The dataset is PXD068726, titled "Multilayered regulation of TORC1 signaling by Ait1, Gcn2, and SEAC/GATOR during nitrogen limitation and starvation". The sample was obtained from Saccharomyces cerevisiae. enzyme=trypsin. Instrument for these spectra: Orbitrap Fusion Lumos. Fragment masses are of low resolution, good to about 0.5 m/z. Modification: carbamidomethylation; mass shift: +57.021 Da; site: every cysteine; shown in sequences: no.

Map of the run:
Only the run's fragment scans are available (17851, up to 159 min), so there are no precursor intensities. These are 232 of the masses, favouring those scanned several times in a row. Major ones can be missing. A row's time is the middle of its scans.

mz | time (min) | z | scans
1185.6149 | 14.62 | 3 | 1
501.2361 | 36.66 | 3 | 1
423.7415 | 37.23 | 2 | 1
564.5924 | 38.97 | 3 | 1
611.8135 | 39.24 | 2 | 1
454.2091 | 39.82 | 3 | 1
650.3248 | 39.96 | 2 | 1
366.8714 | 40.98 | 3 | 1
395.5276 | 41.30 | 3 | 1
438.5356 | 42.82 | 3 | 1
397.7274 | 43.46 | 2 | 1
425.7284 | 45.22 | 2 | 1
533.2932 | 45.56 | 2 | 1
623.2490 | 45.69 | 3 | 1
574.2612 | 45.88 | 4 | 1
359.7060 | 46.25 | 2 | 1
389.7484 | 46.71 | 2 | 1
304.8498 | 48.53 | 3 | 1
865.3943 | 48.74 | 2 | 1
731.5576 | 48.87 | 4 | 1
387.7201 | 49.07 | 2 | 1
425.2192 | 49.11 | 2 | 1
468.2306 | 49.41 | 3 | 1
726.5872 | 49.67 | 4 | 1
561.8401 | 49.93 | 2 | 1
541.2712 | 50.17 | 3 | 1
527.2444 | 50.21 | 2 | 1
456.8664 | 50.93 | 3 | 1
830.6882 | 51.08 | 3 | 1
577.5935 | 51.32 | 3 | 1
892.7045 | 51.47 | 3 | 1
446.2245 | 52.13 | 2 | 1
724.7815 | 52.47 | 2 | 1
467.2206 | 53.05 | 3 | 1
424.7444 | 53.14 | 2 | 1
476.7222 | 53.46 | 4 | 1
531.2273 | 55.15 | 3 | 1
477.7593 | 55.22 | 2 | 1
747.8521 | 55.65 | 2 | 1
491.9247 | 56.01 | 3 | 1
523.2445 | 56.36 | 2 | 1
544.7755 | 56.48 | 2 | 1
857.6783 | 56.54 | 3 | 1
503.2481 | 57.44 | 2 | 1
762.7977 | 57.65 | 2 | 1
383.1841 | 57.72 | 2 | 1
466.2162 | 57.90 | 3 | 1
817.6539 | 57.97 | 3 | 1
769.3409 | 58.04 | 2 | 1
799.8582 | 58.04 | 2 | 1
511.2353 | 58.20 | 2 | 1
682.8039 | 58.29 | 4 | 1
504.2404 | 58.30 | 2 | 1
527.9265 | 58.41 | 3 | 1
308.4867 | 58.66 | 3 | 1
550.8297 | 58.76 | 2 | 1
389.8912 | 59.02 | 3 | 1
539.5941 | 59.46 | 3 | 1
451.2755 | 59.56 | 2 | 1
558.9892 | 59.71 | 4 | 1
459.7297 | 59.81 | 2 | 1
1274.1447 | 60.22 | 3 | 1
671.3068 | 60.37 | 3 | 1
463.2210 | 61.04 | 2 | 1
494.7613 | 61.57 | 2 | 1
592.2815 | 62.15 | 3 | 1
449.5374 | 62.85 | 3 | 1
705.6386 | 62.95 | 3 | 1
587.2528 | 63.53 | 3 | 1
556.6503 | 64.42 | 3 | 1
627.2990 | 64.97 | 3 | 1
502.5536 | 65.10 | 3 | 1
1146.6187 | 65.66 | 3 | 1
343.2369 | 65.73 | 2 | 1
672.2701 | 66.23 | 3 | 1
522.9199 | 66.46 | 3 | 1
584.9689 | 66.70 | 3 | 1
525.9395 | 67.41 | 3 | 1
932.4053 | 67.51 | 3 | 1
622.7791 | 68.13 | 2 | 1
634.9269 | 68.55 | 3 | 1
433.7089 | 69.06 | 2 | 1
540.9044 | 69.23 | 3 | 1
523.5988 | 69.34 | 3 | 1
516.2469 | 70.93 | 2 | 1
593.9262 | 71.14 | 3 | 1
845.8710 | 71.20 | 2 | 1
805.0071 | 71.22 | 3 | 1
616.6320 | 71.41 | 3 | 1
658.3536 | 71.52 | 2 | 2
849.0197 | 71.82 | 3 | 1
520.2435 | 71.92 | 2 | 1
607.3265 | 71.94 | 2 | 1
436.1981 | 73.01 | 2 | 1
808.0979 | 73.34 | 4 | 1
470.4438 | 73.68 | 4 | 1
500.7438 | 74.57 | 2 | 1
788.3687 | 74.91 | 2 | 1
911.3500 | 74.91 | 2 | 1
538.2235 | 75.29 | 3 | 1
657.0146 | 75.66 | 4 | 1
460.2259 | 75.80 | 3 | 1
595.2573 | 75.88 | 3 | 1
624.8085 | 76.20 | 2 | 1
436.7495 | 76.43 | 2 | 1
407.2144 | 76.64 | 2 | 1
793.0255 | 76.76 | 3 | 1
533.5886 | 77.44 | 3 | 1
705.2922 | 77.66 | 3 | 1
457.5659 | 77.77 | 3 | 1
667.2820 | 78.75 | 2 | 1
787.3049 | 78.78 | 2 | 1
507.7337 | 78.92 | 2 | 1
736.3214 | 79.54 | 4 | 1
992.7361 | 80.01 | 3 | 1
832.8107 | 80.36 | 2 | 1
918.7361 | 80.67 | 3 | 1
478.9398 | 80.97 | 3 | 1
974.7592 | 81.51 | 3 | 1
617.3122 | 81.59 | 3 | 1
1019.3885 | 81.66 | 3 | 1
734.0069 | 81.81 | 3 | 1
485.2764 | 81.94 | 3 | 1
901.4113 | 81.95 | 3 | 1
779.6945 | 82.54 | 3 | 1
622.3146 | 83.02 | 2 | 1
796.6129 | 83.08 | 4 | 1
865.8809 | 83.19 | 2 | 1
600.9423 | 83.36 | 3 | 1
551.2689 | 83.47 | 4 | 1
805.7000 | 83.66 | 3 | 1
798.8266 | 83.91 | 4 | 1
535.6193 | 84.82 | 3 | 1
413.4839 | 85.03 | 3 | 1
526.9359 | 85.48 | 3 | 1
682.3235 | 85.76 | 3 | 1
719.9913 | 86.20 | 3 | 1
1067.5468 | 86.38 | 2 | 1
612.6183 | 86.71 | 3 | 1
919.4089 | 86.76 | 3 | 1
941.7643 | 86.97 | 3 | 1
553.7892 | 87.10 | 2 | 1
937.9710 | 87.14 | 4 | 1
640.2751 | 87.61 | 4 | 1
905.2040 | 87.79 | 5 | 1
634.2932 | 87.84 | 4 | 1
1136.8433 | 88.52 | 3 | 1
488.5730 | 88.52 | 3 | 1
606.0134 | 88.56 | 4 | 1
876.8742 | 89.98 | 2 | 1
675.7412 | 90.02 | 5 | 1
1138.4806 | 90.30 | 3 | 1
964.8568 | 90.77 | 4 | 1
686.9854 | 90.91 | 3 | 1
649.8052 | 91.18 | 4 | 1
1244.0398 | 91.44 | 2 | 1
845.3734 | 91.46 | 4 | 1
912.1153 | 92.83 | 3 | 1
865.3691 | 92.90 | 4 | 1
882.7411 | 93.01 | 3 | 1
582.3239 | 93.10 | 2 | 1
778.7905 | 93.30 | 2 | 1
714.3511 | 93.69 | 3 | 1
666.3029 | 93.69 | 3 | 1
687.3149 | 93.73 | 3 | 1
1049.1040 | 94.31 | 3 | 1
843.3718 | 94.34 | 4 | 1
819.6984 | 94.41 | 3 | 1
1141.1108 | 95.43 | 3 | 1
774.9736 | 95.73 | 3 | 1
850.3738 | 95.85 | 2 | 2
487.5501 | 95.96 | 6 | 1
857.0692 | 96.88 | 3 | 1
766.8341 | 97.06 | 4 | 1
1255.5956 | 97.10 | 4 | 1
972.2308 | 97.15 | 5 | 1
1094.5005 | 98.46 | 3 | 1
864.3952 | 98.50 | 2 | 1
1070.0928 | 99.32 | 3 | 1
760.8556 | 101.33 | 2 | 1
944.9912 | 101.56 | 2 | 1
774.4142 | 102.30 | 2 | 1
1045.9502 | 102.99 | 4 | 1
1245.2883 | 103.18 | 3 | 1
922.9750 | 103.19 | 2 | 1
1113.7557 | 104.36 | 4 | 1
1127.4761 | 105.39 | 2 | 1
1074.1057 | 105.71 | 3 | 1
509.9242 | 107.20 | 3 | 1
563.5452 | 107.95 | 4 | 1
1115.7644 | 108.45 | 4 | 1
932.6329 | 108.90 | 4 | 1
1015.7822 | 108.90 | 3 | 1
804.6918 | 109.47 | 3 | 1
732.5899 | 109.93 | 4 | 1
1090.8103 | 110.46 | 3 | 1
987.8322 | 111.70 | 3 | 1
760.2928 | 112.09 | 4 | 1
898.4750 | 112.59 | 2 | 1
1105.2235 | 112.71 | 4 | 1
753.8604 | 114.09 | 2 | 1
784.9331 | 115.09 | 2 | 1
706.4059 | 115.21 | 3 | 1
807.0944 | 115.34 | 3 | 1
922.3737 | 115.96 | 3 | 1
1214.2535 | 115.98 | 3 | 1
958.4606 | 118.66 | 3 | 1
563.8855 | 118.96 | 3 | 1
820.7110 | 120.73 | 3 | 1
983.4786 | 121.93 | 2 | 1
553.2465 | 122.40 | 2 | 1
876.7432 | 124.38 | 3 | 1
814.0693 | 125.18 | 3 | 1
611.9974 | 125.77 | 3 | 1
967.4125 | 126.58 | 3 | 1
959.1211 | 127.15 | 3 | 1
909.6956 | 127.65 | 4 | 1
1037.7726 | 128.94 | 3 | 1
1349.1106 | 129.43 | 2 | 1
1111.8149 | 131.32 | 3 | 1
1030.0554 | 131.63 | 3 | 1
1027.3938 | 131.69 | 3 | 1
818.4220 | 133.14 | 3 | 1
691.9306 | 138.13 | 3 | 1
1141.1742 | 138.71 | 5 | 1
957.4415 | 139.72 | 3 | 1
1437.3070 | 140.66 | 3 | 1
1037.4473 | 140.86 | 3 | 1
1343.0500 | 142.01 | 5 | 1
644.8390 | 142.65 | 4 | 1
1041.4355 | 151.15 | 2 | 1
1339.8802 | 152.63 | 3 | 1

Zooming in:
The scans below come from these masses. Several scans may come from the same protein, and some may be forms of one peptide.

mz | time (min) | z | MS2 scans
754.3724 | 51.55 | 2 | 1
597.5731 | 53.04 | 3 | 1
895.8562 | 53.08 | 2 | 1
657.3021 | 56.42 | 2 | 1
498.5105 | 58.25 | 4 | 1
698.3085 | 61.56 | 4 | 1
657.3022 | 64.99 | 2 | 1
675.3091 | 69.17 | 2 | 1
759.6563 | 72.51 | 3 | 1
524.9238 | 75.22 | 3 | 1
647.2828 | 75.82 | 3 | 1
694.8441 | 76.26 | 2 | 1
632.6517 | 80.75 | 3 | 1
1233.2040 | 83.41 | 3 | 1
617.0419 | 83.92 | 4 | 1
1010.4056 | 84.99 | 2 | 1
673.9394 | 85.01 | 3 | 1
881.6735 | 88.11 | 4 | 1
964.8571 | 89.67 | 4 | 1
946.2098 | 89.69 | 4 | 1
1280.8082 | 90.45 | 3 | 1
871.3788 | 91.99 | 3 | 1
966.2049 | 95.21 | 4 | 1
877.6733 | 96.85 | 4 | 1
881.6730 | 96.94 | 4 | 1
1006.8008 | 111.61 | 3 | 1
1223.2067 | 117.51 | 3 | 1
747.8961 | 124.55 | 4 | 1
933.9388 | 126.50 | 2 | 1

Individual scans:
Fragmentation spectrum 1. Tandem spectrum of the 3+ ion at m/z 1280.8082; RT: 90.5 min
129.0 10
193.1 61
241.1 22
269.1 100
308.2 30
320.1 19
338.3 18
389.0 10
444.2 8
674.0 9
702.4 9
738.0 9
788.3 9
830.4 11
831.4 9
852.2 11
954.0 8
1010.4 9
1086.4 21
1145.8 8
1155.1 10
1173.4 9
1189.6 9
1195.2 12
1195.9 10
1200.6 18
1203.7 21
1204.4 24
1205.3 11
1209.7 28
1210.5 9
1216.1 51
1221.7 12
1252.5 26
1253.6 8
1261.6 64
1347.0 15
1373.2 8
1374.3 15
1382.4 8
Likeliest peptide: HMS[+79.9663]GDEDES[+79.9663]GDDREEEEEEEEEEEGRLDLEK
Confidence: 0.90
Competing matches: none in contention
From: rRNA-processing protein EBP2 (EBP2, P36049)
Assigned peaks:
129.0  y1-H2O
241.1  a2
269.1  b2
320.1  b6-H3PO4(2+)
674.0  y11(2+)
830.4  y7
852.2  b7
1200.6  y10-NH3
1203.7  y19(2+)
1347.0  y22(2+)

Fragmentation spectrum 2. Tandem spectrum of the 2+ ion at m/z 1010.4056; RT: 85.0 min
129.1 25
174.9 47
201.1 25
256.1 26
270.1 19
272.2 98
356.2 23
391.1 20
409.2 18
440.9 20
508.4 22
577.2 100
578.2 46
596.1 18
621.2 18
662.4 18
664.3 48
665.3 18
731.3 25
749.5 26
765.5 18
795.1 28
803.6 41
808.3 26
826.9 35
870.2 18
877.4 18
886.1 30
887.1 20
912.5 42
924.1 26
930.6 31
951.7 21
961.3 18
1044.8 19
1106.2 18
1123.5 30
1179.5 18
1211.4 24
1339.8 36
Likeliest peptide: SLS[+79.9663]SQS[+79.9663]FDNETSPAHPR
Confidence: 0.60
Competing matches: SLS[+79.9663]S[+79.9663]QSFDNETSPAHPR, probability 0.20; S[+79.9663]LSSQS[+79.9663]FDNETSPAHPR, probability 0.05
Same sequence; the site is what is uncertain.
From: Protein VHS2 (VHS2, P40463)
Assigned peaks (top candidate):
174.9  y1
201.1  b2
270.1  b3-H3PO4
272.2  y2
391.1  y3-H2O
409.2  y3
577.2  y5
578.2  y5+i
664.3  y6
665.3  y6+i
765.5  y7
826.9  y14(2+)
877.4  y8-NH3
961.3  parent-H3PO4(2+)
1123.5  y10
1339.8  y12-H3PO4

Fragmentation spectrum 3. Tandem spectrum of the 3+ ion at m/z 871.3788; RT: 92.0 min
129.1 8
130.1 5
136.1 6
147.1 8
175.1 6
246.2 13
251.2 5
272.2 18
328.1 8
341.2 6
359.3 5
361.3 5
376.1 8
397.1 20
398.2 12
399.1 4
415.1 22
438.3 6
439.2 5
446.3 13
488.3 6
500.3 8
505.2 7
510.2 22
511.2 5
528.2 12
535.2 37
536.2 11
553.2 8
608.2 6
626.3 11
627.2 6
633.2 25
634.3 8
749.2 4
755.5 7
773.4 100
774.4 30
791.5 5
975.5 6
Likeliest peptide: SSSSTSLNSHSPLM[+15.9949]TAMEDPPS[+79.9663]PR
Confidence: 0.55
Competing matches: another sequence or form, probability 0.45
From: Protein SDS24 (SDS24, P38314), if the peptide is right
Assigned peaks:
147.1  a2
272.2  y2
341.2  y3-H3PO4
438.3  y4-H3PO4
535.2  y5-H3PO4
633.2  y5
634.3  y5+i
755.5  y20(3+)

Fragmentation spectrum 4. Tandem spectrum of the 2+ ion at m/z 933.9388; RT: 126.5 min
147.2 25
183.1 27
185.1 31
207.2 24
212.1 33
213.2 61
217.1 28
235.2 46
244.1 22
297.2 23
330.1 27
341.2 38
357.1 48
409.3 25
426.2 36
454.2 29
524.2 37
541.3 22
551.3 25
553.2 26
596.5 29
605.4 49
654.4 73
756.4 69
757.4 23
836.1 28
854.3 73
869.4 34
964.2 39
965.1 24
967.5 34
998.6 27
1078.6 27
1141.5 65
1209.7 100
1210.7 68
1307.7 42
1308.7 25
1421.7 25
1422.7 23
Likeliest peptide: FSIPDPNEISQDS[+79.9663]PLK
Confidence: 0.99
Competing matches: none in contention
From: Factor interacting with REF2 (FIR1, P40020)
Assigned peaks:
147.2  y1
207.2  a2
217.1  b2-H2O
235.2  b2
330.1  b3-H2O
357.1  y3
426.2  y4-H3PO4
524.2  y4
541.3  y5-H3PO4
605.4  y11-H3PO4(2+)
654.4  y11(2+)
756.4  y7-H3PO4
757.4  y7-H3PO4+i
854.3  y7
869.4  y8-H3PO4
967.5  y8
998.6  y9-H3PO4
1078.6  y9-H2O
1209.7  y11-H3PO4
1307.7  y11
1308.7  y11+i
1421.7  y13-H3PO4

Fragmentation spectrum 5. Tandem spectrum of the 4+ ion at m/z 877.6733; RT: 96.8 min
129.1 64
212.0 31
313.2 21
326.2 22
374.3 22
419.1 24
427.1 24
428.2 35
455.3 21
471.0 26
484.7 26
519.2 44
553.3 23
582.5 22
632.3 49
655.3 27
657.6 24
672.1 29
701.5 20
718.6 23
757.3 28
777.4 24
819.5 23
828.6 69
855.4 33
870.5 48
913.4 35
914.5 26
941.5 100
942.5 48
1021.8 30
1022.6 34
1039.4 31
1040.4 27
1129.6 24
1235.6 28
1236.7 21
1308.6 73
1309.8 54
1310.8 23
Likeliest peptide: ASS[+79.9663]ASRTNLAPNNTSTSSLMKPESSLYLGNSNK
Confidence: 0.30
Competing matches: AS[+79.9663]SASRTNLAPNNTSTSSLMKPESSLYLGNSNK, probability 0.30; ASSAS[+79.9663]RTNLAPNNTSTSSLMKPESSLYLGNSNK, probability 0.20; another sequence or form, probability 0.20
Same sequence; the site is what is uncertain.
From: Flavin carrier protein 2 (FLC2, P39719)
Assigned peaks (top candidate):
129.1  y1-H2O
326.2  b3
428.2  b8(2+)
484.7  b9(2+)
519.2  y5
632.3  y6
655.3  y12(2+)
701.5  b21-H3PO4(3+)
757.3  b8-H3PO4
855.4  b8
870.5  b9-H3PO4
941.5  b10-H3PO4
942.5  b10-H3PO4+i
1021.8  b30-H3PO4(3+) or y19(2+)
1039.4  b10
1129.6  y21(2+)
1235.6  y23(2+)
1308.6  y12
1309.8  y12+i

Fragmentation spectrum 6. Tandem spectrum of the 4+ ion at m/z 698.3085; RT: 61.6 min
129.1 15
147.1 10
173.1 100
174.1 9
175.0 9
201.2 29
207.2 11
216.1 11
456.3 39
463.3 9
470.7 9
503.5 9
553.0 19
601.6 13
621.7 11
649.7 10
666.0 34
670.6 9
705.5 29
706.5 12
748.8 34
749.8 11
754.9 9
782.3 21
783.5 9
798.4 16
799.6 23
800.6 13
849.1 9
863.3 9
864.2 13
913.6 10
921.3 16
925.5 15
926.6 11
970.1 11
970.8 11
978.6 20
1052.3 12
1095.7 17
Likeliest peptide: SLSSQSFDNETSPAHPRS[+79.9663]PNDHGSR
Confidence: 0.85
Competing matches: SLSSQSFDNETS[+79.9663]PAHPRSPNDHGSR, probability 0.15
Same sequence; the site is what is uncertain.
From: Protein VHS2 (VHS2, P40463)
Assigned peaks (top candidate):
173.1  a2
201.2  b2
456.3  y4
503.5  b5 or y13(3+)
670.6  b18(3+) or y11(2+)
748.8  y14-H3PO4(2+)
782.3  y7
783.5  y7+i
799.6  y15-H3PO4(2+)
864.2  y23(3+) or y16-H3PO4(2+)
921.3  b17(2+) or y17-H3PO4(2+)
970.1  y17(2+)
978.6  y18-H3PO4(2+)
1052.3  y19-H3PO4(2+)
1095.7  y20-H3PO4(2+) or b10

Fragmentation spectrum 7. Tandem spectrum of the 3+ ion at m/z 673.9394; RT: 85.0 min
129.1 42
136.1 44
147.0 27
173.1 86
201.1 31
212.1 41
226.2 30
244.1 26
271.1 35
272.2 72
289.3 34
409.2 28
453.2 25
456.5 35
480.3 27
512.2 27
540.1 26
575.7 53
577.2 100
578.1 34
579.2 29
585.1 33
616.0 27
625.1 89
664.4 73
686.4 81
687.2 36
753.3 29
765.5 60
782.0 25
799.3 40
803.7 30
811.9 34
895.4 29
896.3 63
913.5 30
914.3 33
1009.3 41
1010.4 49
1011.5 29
Likeliest peptide: SLSS[+79.9663]QS[+79.9663]FDNETSPAHPR
Confidence: 0.45
Competing matches: SLS[+79.9663]SQS[+79.9663]FDNETSPAHPR, probability 0.25; SLS[+79.9663]S[+79.9663]QSFDNETSPAHPR, probability 0.15
Same sequence; the site is what is uncertain.
From: Protein VHS2 (VHS2, P40463)
Assigned peaks (top candidate):
173.1  a2
201.1  b2
272.2  y2
289.3  y5(2+)
409.2  y3
480.3  y4
664.4  y6
765.5  y7
799.3  b7-H3PO4
914.3  b8-H3PO4 or b16-H2O(2+)

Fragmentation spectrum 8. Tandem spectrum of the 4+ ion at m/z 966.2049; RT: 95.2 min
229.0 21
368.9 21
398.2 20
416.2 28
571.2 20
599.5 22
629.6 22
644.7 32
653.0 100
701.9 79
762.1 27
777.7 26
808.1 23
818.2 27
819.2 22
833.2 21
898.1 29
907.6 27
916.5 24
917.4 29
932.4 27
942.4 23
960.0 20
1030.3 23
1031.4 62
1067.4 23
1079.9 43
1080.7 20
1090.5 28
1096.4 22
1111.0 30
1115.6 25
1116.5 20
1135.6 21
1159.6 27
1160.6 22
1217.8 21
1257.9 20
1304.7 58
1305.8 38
Likeliest peptide: no reliable match

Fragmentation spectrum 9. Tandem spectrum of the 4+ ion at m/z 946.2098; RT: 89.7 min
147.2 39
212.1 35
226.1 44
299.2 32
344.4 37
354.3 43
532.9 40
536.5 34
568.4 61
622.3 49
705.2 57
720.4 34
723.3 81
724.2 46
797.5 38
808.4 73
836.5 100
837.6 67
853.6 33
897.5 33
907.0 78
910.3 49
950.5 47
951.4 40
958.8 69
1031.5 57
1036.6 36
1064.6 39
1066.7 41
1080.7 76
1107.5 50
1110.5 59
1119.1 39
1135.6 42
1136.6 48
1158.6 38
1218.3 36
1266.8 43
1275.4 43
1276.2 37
Likeliest peptide: RYSNTTINNAN[+0.9840]GGTSAGSTTGAALS[+79.9663]RSPSNQQYLLK
Confidence: 0.30
Competing matches: RYSNTTINNANGGTSAGSTTGAALS[+79.9663]RSPSN[+0.9840]QQYLLK, probability 0.20; RYSNTTINNANGGTSAGSTTGAALSRS[+79.9663]PSNQQYLLK with an M+1 precursor, probability 0.15; RYSNTTINNANGGTSAGSTTGAALSRSPS[+79.9663]NQQYLLK with an M+1 precursor, probability 0.05; another sequence or form, probability 0.30
From: Protein VHS2 (VHS2, P40463), if the peptide is right
Assigned peaks (top candidate):
147.2  y1
532.9  b9(2+)
536.5  y4
568.4  b10(2+)
622.3  b5
720.4  y20(3+)
723.3  b6
724.2  b6+i
836.5  b7
837.6  b7+i
907.0  y27(3+) or y16(2+)
950.5  b8
1064.6  b9
1066.7  y21-H3PO4(2+)
1135.6  b10
1266.8  y25(2+)

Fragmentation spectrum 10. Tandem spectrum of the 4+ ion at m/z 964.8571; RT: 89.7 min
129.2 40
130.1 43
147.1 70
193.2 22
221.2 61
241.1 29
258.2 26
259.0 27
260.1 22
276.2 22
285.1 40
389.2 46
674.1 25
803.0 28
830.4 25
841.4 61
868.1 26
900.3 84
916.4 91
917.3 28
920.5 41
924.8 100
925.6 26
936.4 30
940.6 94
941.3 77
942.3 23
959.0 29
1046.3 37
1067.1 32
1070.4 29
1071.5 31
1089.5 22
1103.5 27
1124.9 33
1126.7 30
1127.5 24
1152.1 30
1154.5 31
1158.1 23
Against scan 1, this peptide measures about 16.00 Da heavier. Shared peaks include scan 1's y7 and y11(2+). Shifted by that mass: scan 1's b2 to 285.1, b7 to 868.1.
Likeliest peptide: HM[+15.9949]S[+79.9663]GDEDES[+79.9663]GDDREEEEEEEEEEEGRLDLEK
Confidence: 0.90
Competing matches: none in contention
From: rRNA-processing protein EBP2 (EBP2, P36049)
Assigned peaks:
129.2  y1-H2O
147.1  y1
258.2  y2-H2O
259.0  y2-NH3
276.2  y2
285.1  b2
389.2  y3
674.1  y11(2+)
803.0  y13(2+) or y19(3+)
830.4  y7
841.4  y20(3+)
868.1  b7
940.6  parent-H3PO4(4+)
1070.4  y9-H2O
1126.7  b18(2+)

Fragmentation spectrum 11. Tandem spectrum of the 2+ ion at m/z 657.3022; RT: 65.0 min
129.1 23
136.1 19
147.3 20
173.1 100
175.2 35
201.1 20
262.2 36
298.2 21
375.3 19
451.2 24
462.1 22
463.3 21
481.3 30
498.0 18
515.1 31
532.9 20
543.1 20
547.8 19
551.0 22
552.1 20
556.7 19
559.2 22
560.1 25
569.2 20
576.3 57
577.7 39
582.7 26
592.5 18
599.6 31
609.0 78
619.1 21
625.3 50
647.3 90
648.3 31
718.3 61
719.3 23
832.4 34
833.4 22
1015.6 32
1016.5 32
Likeliest peptide: TVS[+79.9663]NNAANSLSR
Confidence: 0.90
Competing matches: T[+79.9663]VSNNAANSLSR, probability 0.05
Same sequence; the site is what is uncertain.
From: Protein VHS2 (VHS2, P40463)
Assigned peaks (top candidate):
173.1  a2
175.2  y1
201.1  b2
262.2  y2
375.3  y3
462.1  y4
559.2  y5-NH3
569.2  b6-H3PO4
576.3  y5
647.3  y6
718.3  y7
719.3  y7+i
832.4  y8
833.4  y8+i
1015.6  y10-H3PO4

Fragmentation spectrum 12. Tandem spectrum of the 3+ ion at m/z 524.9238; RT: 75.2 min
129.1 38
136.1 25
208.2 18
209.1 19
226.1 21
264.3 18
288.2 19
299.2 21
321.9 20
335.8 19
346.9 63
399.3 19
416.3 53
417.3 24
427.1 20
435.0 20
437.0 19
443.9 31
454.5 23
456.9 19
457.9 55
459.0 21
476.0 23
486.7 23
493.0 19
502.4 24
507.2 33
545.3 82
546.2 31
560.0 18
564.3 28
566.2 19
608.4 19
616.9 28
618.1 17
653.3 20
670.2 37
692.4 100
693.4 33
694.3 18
Likeliest peptide: NKNDS[+79.9663]ELFELRK
Confidence: 0.99
Competing matches: none in contention
From: Flavin carrier protein 2 (FLC2, P39719)
Assigned peaks:
129.1  y1-H2O
226.1  b2-NH3
335.8  b6-H3PO4(2+)
346.9  y5(2+)
399.3  y3-NH3
416.3  y3
502.4  y8-H3PO4(2+)
545.3  y4
546.2  y4+i
560.0  y9-H3PO4(2+)
616.9  y10-H3PO4(2+)
670.2  b6-H3PO4
692.4  y5
693.4  y5+i

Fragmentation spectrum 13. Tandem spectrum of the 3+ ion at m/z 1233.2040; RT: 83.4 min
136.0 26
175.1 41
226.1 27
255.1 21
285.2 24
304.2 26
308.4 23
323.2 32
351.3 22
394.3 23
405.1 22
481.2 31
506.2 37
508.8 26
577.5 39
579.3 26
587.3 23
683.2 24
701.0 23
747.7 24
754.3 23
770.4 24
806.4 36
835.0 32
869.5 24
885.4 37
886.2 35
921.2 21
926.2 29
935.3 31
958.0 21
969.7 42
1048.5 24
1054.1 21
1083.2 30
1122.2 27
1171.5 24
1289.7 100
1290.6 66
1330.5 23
Likeliest peptide: ENSTEASPSTDASAAPAATAPEGS[+79.9663]QPQEEQTATTER
Confidence: 0.50
Competing matches: ENSTEAS[+79.9663]PSTDASAAPAATAPEGSQPQEEQTATTER, probability 0.25; ENS[+79.9663]TEASPSTDASAAPAATAPEGSQPQEEQTATTER, probability 0.05; another sequence or form, probability 0.20
Same sequence; the site is what is uncertain.
From: UV excision repair protein RAD23 (RAD23, P32628)
Assigned peaks (top candidate):
175.1  y1
226.1  b2-H2O
304.2  y2
405.1  y3
506.2  y4
577.5  y5
806.4  y7
885.4  b9-H2O or y16-H3PO4(2+)
921.2  y17-H3PO4(2+)
935.3  y8
1048.5  b23-H2O(2+)
1289.7  y11
1290.6  y11+i
1330.5  b14-H2O

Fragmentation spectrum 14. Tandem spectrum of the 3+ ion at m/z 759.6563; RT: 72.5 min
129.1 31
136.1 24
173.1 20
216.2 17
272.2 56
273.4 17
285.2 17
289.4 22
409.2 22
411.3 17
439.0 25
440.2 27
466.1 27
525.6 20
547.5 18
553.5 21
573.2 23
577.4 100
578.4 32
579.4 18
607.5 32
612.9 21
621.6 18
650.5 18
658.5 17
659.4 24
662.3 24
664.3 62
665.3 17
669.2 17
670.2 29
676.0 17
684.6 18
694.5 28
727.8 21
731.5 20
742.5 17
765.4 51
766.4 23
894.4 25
Likeliest peptide: TRS[+79.9663]LSSQS[+79.9663]FDNETSPAHPR
Confidence: 0.20
Competing matches: T[+79.9663]RSLSSQS[+79.9663]FDNETSPAHPR, probability 0.15; TRSLS[+79.9663]SQS[+79.9663]FDNETSPAHPR, probability 0.15; TRSLSS[+79.9663]QS[+79.9663]FDNETSPAHPR, probability 0.10; another sequence or form, probability 0.40
Same sequence; the site is what is uncertain.
From: Protein VHS2 (VHS2, P40463), if the peptide is right
Assigned peaks (top candidate):
272.2  y2
409.2  y3
440.2  b4-H3PO4
577.4  y5
578.4  y5+i
664.3  y6
665.3  y6+i
765.4  y7
766.4  y7+i
894.4  y8

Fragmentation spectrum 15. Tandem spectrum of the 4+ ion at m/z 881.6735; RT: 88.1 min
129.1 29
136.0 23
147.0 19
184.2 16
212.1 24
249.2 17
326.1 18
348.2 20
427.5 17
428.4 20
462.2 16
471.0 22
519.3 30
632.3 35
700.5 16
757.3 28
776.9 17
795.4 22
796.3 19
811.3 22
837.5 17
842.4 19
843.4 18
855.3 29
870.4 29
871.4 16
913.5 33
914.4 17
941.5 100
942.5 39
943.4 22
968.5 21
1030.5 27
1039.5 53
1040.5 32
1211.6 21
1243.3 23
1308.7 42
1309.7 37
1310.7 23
Likeliest peptide: AS[+79.9663]SASRTNLAPNNTSTSSLM[+15.9949]KPESSLYLGNSNK
Confidence: 0.35
Competing matches: ASS[+79.9663]ASRTNLAPNNTSTSSLM[+15.9949]KPESSLYLGNSNK, probability 0.35; ASSAS[+79.9663]RTNLAPNNTSTSSLM[+15.9949]KPESSLYLGNSNK, probability 0.20; ASSASRT[+79.9663]NLAPNNTSTSSLM[+15.9949]KPESSLYLGNSNK, probability 0.05
Same sequence; the site is what is uncertain.
From: Flavin carrier protein 2 (FLC2, P39719)
Assigned peaks (top candidate):
129.1  y1-H2O
136.0  Imm-Y
147.0  y1
326.1  b3
348.2  y3
428.4  b8(2+)
462.2  y4
519.3  y5
632.3  y6
757.3  b8-H3PO4
776.9  b15(2+)
795.4  y7
855.3  b8
870.4  b9-H3PO4
871.4  b9-H3PO4+i
941.5  b10-H3PO4
942.5  b10-H3PO4+i
968.5  b9
1030.5  y19(2+)
1039.5  b10
1040.5  b10+i
1211.6  y11
1243.3  y23(2+)
1308.7  y12
1309.7  y12+i

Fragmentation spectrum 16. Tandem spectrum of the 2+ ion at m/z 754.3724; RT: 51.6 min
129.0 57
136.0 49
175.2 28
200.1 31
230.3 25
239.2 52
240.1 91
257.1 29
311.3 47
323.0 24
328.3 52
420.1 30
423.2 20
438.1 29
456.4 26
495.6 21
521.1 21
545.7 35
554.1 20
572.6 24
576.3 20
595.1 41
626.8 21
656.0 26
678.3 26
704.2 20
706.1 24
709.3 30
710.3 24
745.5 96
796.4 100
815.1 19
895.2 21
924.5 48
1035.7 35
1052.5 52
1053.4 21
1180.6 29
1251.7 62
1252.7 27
Likeliest peptide: QQAQQQSGGTAFTR
Confidence: 0.99
Competing matches: none in contention
From: General negative regulator of transcription subunit 4 (MOT2, P34909)
Assigned peaks:
175.2  y1
239.2  b2-H2O
240.1  b2-NH3
257.1  b2
328.3  b3
423.2  y3
438.1  b4-H2O
456.4  b4
709.3  y7
745.5  parent-H2O(2+)
796.4  y8
924.5  y9
1052.5  y10
1053.4  y10+i
1180.6  y11
1251.7  y12
1252.7  y12+i

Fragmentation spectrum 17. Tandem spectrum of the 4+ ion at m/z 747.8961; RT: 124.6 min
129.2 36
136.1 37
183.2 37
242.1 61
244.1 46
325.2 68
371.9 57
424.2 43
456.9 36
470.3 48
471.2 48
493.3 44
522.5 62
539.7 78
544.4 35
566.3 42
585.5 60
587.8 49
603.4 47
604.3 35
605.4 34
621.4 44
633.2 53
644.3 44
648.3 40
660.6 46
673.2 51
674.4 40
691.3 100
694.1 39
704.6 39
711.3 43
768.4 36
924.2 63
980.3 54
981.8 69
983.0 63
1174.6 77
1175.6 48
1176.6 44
Likeliest peptide: LQTVSQQIQPPLNVST[+79.9663]PPPGIFGPQHK
Confidence: 0.50
Competing matches: LQTVSQQIQPPLNVS[+79.9663]TPPPGIFGPQHK, probability 0.35; another sequence or form, probability 0.15
Same sequence; the site is what is uncertain.
From: General negative regulator of transcription subunit 4 (MOT2, P34909)
Assigned peaks (top candidate):
129.2  y1-H2O
242.1  b2
566.3  y5
980.3  y9
981.8  y18(2+)
1174.6  y11
1175.6  y11+i

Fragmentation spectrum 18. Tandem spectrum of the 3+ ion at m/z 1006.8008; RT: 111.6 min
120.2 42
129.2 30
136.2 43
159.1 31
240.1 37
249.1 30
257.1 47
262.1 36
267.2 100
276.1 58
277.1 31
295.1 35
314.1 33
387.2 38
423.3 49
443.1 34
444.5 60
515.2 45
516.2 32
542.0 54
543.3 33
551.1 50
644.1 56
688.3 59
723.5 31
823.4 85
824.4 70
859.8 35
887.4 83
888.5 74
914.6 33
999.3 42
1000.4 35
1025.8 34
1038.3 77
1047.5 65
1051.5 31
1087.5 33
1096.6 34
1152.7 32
Likeliest peptide: FFQQFEPSEEPTS[+79.9663]PTRQVNPESLDK with an M+1 precursor
Confidence: 0.40
Competing matches: FFQQFEPSEEPTSPTRQVNPES[+79.9663]LDK with an M+1 precursor, probability 0.25; FFQQFEPSEEPT[+79.9663]SPTRQVNPESLDK with an M+1 precursor, probability 0.10; FFQQFEPSEEPTSPT[+79.9663]RQVNPESLDK with an M+1 precursor, probability 0.10; another sequence or form, probability 0.15
Same sequence; the site is what is uncertain.
From: Factor interacting with REF2 (FIR1, P40020), if the peptide is right
Assigned peaks (top candidate):
120.2  Imm-F
262.1  y2
267.2  a2
295.1  b2
423.3  b3
688.3  y6
1047.5  y18(2+)

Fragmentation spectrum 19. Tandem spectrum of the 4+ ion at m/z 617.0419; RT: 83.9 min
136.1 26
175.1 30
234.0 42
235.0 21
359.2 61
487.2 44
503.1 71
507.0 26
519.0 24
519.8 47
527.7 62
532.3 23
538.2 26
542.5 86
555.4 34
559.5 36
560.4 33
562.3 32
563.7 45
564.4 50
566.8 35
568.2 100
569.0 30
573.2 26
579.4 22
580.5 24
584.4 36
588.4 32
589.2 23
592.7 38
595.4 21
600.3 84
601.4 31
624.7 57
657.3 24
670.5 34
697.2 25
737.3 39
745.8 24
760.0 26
Likeliest peptide: NFHNLS[+79.9663]QRSS[+79.9663]AVNLHLQPSR
Confidence: 0.40
Competing matches: NFHNLS[+79.9663]QRS[+79.9663]SAVNLHLQPSR, probability 0.35; NFHNLSQRS[+79.9663]S[+79.9663]AVNLHLQPSR, probability 0.15
Same sequence; the site is what is uncertain.
From: Protein VHS2 (VHS2, P40463)
Assigned peaks (top candidate):
175.1  y1
234.0  a2
359.2  y3
487.2  y4
532.3  y9(2+)
568.2  y10(2+)
592.7  parent-H3PO4(4+)
600.3  y5
601.4  y5+i
737.3  y6

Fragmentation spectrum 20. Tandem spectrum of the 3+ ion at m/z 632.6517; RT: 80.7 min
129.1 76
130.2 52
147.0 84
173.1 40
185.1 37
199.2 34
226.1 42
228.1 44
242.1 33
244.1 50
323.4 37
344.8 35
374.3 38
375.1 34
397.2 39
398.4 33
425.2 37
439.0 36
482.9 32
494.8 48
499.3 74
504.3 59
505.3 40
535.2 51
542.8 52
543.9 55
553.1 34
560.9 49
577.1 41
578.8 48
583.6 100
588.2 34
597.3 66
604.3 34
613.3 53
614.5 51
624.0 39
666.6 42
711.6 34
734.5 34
Likeliest peptide: KQINLESTTGLNGS[+79.9663]PTR
Confidence: 0.40
Competing matches: KQINLESTTGLNGSPT[+79.9663]R, probability 0.30; SHTINLERPNNNTGSGGK, probability 0.20
From: Protein SFI1 (SFI1, Q12369), if the peptide is right
Assigned peaks (top candidate):
499.3  y5-H3PO4 or b9-H2O(2+)
597.3  y5 or b5
613.3  y6-H3PO4

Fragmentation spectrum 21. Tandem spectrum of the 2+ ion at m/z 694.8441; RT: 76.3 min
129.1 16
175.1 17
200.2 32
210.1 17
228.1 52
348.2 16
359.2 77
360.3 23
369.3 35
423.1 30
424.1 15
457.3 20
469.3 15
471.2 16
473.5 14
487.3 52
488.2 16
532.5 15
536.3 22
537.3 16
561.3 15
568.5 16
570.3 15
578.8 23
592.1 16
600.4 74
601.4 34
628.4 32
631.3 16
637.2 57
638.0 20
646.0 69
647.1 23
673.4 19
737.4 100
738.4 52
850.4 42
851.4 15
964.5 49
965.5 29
Likeliest peptide: SS[+79.9663]AVNLHLQPSR
Confidence: 0.60
Competing matches: S[+79.9663]SAVNLHLQPSR, probability 0.40
Same sequence; the site is what is uncertain.
From: Protein VHS2 (VHS2, P40463)
Assigned peaks (top candidate):
175.1  y1
228.1  b3-H3PO4
359.2  y3
360.3  y3+i
369.3  y6(2+)
469.3  y4-H2O
487.3  y4
488.2  y4+i
532.5  y9(2+)
600.4  y5
601.4  y5+i
646.0  parent-H3PO4(2+)
737.4  y6
738.4  y6+i
850.4  y7
851.4  y7+i
964.5  y8
965.5  y8+i

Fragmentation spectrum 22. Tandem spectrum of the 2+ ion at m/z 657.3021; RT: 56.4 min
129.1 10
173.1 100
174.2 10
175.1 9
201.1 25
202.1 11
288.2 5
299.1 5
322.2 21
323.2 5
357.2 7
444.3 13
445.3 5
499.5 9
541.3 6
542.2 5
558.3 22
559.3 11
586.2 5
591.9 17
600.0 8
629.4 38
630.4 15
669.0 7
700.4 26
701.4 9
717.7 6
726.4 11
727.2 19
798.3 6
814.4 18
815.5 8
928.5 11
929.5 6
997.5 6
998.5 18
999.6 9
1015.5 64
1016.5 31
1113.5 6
Likeliest peptide: TVSNNAANSLS[+79.9663]R
Confidence: 0.85
Competing matches: TVSNNAANS[+79.9663]LSR, probability 0.15
Same sequence; the site is what is uncertain.
From: Protein VHS2 (VHS2, P40463)
Assigned peaks (top candidate):
173.1  a2
201.1  b2
288.2  b3
357.2  y3-H3PO4
444.3  y4-H3PO4
445.3  y4-H3PO4+i
558.3  y5-H3PO4
629.4  y6-H3PO4
630.4  y6-H3PO4+i
700.4  y7-H3PO4
701.4  y7-H3PO4+i
727.2  y6
798.3  y7
814.4  y8-H3PO4
815.5  y8-H3PO4+i
928.5  y9-H3PO4
929.5  y9-H3PO4+i
1015.5  y10-H3PO4
1016.5  y10-H3PO4+i
1113.5  y10

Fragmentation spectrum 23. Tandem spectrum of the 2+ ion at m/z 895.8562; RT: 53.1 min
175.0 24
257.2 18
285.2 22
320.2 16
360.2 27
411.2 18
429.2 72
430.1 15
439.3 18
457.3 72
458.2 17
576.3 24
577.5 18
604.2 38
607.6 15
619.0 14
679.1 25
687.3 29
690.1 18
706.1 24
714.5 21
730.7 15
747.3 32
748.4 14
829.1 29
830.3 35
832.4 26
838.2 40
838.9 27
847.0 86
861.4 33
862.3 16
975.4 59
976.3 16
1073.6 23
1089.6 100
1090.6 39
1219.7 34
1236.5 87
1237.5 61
Likeliest peptide: S[+79.9663]YSHFNNNGSNENAR
Confidence: 0.70
Competing matches: SYS[+79.9663]HFNNNGSNENAR, probability 0.25
Same sequence; the site is what is uncertain.
From: Flavin carrier protein 2 (FLC2, P39719)
Assigned peaks (top candidate):
175.0  y1
320.2  b3-H3PO4
360.2  y3
457.3  b4-H3PO4
458.2  b4-H3PO4+i
604.2  b5-H3PO4
619.0  y11(2+)
687.3  y12(2+)
747.3  y7
748.4  y7+i
832.4  b7-H3PO4
847.0  parent-H3PO4(2+)
861.4  y8
862.3  y8+i
975.4  y9
976.3  y9+i
1089.6  y10
1090.6  y10+i
1236.5  y11
1237.5  y11+i

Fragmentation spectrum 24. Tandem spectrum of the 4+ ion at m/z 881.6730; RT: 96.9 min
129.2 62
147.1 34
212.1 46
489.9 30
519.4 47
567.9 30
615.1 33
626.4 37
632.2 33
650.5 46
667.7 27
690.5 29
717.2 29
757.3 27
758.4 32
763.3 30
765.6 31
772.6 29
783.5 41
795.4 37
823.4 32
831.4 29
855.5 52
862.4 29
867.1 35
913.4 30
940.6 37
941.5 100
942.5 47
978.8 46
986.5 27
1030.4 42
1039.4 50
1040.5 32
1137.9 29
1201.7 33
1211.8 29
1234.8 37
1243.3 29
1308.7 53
Likeliest peptide: ASS[+79.9663]ASRTNLAPNNTSTSSLM[+15.9949]KPESSLYLGNSNK
Confidence: 0.30
Competing matches: ASSAS[+79.9663]RTNLAPNNTSTSSLM[+15.9949]KPESSLYLGNSNK, probability 0.25; AS[+79.9663]SASRTNLAPNNTSTSSLM[+15.9949]KPESSLYLGNSNK, probability 0.25; ASSASRT[+79.9663]NLAPNNTSTSSLM[+15.9949]KPESSLYLGNSNK, probability 0.05
Same sequence; the site is what is uncertain.
From: Flavin carrier protein 2 (FLC2, P39719)
Assigned peaks (top candidate):
129.2  y1-H2O
147.1  y1
632.2  y6
757.3  b8-H3PO4
795.4  y7
855.5  b8
941.5  b10-H3PO4
942.5  b10-H3PO4+i
986.5  y18(2+)
1030.4  y19(2+)
1039.4  b10
1040.5  b10+i
1137.9  y21(2+)
1243.3  y23(2+)
1308.7  y12

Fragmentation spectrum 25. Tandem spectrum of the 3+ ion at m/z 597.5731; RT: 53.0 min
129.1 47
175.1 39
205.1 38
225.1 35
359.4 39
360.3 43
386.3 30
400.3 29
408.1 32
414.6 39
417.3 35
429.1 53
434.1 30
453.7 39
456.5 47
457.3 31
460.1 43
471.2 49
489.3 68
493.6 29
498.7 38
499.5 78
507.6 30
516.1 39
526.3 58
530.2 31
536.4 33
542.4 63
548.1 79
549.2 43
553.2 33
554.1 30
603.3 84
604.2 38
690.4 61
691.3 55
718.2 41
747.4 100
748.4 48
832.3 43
Likeliest peptide: S[+79.9663]YSHFNNNGSNENAR
Confidence: 0.60
Competing matches: SYS[+79.9663]HFNNNGSNENAR, probability 0.40
Same sequence; the site is what is uncertain.
From: Flavin carrier protein 2 (FLC2, P39719)
Assigned peaks (top candidate):
175.1  y1
360.3  y3
489.3  y4
603.3  y5
604.2  y5+i
690.4  y6
747.4  y7
748.4  y7+i

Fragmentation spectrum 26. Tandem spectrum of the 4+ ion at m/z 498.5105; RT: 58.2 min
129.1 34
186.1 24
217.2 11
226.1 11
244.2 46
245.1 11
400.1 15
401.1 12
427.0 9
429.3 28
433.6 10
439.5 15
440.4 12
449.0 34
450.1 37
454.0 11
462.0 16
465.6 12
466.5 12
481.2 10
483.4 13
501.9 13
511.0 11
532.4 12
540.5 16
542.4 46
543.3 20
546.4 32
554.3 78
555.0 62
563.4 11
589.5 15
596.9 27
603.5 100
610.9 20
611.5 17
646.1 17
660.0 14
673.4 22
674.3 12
Likeliest peptide: RNSNRPGS[+79.9663]AANIMIGKPK
Confidence: 0.55
Competing matches: RNS[+79.9663]NRPGSAANIMIGKPK, probability 0.30
Same sequence; the site is what is uncertain.
From: Protein VHS2 (VHS2, P40463)
Assigned peaks (top candidate):
129.1  a1 or y1-H2O
226.1  y2-H2O
244.2  y2
429.3  y4
462.0  b9-H3PO4(2+)
511.0  b9(2+)
542.4  y5
543.3  y5+i
546.4  b10(2+)
554.3  b11-H3PO4(2+)
603.5  b11(2+)
610.9  b12-H3PO4(2+)
660.0  b12(2+)
673.4  y6
674.3  y6+i

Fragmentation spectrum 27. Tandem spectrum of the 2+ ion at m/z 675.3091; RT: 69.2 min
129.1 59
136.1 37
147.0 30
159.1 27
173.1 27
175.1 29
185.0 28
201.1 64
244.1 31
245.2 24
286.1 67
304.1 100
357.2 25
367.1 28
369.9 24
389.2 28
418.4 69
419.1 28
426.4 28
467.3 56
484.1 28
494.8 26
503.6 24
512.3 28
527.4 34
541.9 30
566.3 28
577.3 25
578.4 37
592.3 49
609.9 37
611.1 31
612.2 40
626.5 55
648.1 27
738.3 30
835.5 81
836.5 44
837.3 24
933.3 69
Likeliest peptide: TSDIPPEAQS[+79.9663]PK
Confidence: 0.99
Competing matches: none in contention
From: Factor interacting with REF2 (FIR1, P40020)
Assigned peaks:
129.1  y1-H2O
147.0  y1
244.1  y2
286.1  b3-H2O
304.1  b3
389.2  a4
419.1  y7(2+)
467.3  y8(2+)
512.3  y5-H3PO4
626.5  parent-H3PO4(2+)
738.3  y7-H3PO4
835.5  y8-H3PO4
836.5  y8-H3PO4+i
933.3  y8

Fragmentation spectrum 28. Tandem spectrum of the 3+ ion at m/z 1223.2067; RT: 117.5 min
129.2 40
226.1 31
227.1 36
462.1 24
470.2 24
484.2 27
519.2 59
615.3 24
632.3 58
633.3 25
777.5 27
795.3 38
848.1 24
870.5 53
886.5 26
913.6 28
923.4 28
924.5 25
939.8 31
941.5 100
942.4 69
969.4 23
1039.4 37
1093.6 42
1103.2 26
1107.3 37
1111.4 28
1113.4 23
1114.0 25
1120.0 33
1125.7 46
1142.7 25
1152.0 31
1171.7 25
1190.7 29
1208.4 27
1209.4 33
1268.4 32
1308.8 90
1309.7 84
Likeliest peptide: AS[+79.9663]SASRTNLAPNNTS[+79.9663]TSS[+79.9663]LMKPESSLYLGNSNK
Confidence: 0.15
Competing matches: AS[+79.9663]SASRTNLAPNNT[+79.9663]STSS[+79.9663]LMKPESSLYLGNSNK, probability 0.10; AS[+79.9663]SASRTNLAPNNTSTS[+79.9663]S[+79.9663]LMKPESSLYLGNSNK, probability 0.10; ASS[+79.9663]ASRTNLAPNNT[+79.9663]STSS[+79.9663]LMKPESSLYLGNSNK, probability 0.10; another sequence or form, probability 0.55
Same sequence; the site is what is uncertain.
From: Flavin carrier protein 2 (FLC2, P39719), if the peptide is right
Assigned peaks (top candidate):
129.2  y1-H2O
462.1  y4
484.2  b5
519.2  y5
615.3  y6-NH3
632.3  y6
633.3  y6+i
795.3  y7
941.5  b10-H3PO4
942.4  b10-H3PO4+i
969.4  y18-H3PO4(2+)
1039.4  b10
1111.4  y31-H3PO4(3+)
1171.7  b21-H2O(2+)
1190.7  parent-H3PO4(3+)
1209.4  y21(2+)
1308.8  y12
1309.7  y12+i

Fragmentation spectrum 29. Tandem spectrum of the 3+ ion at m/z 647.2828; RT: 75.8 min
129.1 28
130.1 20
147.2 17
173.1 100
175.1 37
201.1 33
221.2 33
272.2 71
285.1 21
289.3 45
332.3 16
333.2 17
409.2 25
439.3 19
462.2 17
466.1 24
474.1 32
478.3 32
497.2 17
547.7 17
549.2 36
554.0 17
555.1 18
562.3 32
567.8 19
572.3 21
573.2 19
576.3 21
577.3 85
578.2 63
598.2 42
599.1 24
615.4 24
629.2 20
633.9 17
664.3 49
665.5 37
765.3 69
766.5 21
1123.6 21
Likeliest peptide: SLSS[+79.9663]QSFDNETSPAHPR
Confidence: 0.40
Competing matches: SLS[+79.9663]SQSFDNETSPAHPR, probability 0.30; SLSSQS[+79.9663]FDNETSPAHPR, probability 0.20
Same sequence; the site is what is uncertain.
From: Protein VHS2 (VHS2, P40463)
Assigned peaks (top candidate):
173.1  a2
175.1  y1
201.1  b2
272.2  y2
289.3  y5(2+)
409.2  y3
462.2  y4-H2O
555.1  a5
562.3  y10(2+)
572.3  b6-H3PO4
577.3  y5
664.3  y6
765.3  y7
1123.6  y10

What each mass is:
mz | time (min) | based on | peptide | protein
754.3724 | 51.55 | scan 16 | QQAQQQSGGTAFTR | MOT2
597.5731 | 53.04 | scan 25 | S[+79.9663]YSHFNNNGSNENAR (site uncertain) | FLC2
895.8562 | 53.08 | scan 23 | S[+79.9663]YSHFNNNGSNENAR (site uncertain) | FLC2
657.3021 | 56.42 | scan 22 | TVSNNAANSLS[+79.9663]R (site uncertain) | VHS2
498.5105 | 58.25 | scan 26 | RNSNRPGS[+79.9663]AANIMIGKPK (site uncertain) | VHS2
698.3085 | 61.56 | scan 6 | SLSSQSFDNETSPAHPRS[+79.9663]PNDHGSR (site uncertain) | VHS2
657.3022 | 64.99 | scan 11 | TVS[+79.9663]NNAANSLSR (site uncertain) | VHS2
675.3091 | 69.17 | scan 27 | TSDIPPEAQS[+79.9663]PK | FIR1
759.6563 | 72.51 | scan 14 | TRS[+79.9663]LSSQS[+79.9663]FDNETSPAHPR (only a guess) | VHS2, if the peptide is right
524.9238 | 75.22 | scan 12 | NKNDS[+79.9663]ELFELRK | FLC2
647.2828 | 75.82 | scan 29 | SLSS[+79.9663]QSFDNETSPAHPR (site uncertain) | VHS2
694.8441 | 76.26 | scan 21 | SS[+79.9663]AVNLHLQPSR (site uncertain) | VHS2
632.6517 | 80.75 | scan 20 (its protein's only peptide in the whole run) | KQINLESTTGLNGS[+79.9663]PTR (only a guess) | SFI1, if the peptide is right (rests on one peptide)
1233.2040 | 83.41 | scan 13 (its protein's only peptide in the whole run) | ENSTEASPSTDASAAPAATAPEGS[+79.9663]QPQEEQTATTER (site uncertain) | RAD23 (rests on one peptide)
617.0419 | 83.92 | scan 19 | NFHNLS[+79.9663]QRSS[+79.9663]AVNLHLQPSR (site uncertain) | VHS2
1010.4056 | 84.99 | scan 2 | SLS[+79.9663]SQS[+79.9663]FDNETSPAHPR (site uncertain) | VHS2
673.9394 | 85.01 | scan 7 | SLSS[+79.9663]QS[+79.9663]FDNETSPAHPR (site uncertain) | VHS2
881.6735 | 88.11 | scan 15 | AS[+79.9663]SASRTNLAPNNTSTSSLM[+15.9949]KPESSLYLGNSNK (site uncertain) | FLC2
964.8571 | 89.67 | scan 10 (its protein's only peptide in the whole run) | HM[+15.9949]S[+79.9663]GDEDES[+79.9663]GDDREEEEEEEEEEEGRLDLEK | EBP2 (rests on one peptide)
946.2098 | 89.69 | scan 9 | RYSNTTINNAN[+0.9840]GGTSAGSTTGAALS[+79.9663]RSPSNQQYLLK (only a guess) | VHS2, if the peptide is right
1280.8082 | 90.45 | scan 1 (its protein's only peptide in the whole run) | HMS[+79.9663]GDEDES[+79.9663]GDDREEEEEEEEEEEGRLDLEK | EBP2 (rests on one peptide)
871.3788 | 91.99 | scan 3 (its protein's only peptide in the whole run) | SSSSTSLNSHSPLM[+15.9949]TAMEDPPS[+79.9663]PR (uncertain) | SDS24, if the peptide is right (rests on one peptide)
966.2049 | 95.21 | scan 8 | unknown | -
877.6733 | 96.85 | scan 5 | ASS[+79.9663]ASRTNLAPNNTSTSSLMKPESSLYLGNSNK (site uncertain) | FLC2
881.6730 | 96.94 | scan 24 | ASS[+79.9663]ASRTNLAPNNTSTSSLM[+15.9949]KPESSLYLGNSNK (site uncertain) | FLC2
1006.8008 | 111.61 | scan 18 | FFQQFEPSEEPTS[+79.9663]PTRQVNPESLDK with an M+1 precursor (only a guess) | FIR1, if the peptide is right
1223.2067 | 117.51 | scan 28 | AS[+79.9663]SASRTNLAPNNTS[+79.9663]TSS[+79.9663]LMKPESSLYLGNSNK (only a guess) | FLC2, if the peptide is right
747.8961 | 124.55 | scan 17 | LQTVSQQIQPPLNVST[+79.9663]PPPGIFGPQHK (site uncertain) | MOT2
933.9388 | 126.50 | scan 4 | FSIPDPNEISQDS[+79.9663]PLK | FIR1

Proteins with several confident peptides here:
- Scans 2, 6, 7, 11, 19, 21, 22, 26 and 29: 6 peptides of Protein VHS2 (VHS2, P40463). These scans cover residues 51-62, 79-98, 172-196 and 323-340 of its 436 residues. Scans 9 and 14 may belong here too.
- Scans 4 and 27: 2 peptides of Factor interacting with REF2 (FIR1, P40020). These scans cover residues 72-87 and 538-549 of its 876 residues. Scan 18 may belong here too.
- Scans 5, 12, 15, 23, 24 and 25: 3 peptides of Flavin carrier protein 2 (FLC2, P39719). These scans cover residues 639-650 and 730-777 of its 783 residues. Scan 28 may belong here too.
- Scans 16 and 17: 2 peptides of General negative regulator of transcription subunit 4 (MOT2, P34909). These scans cover residues 271-284 and 528-554 of its 587 residues.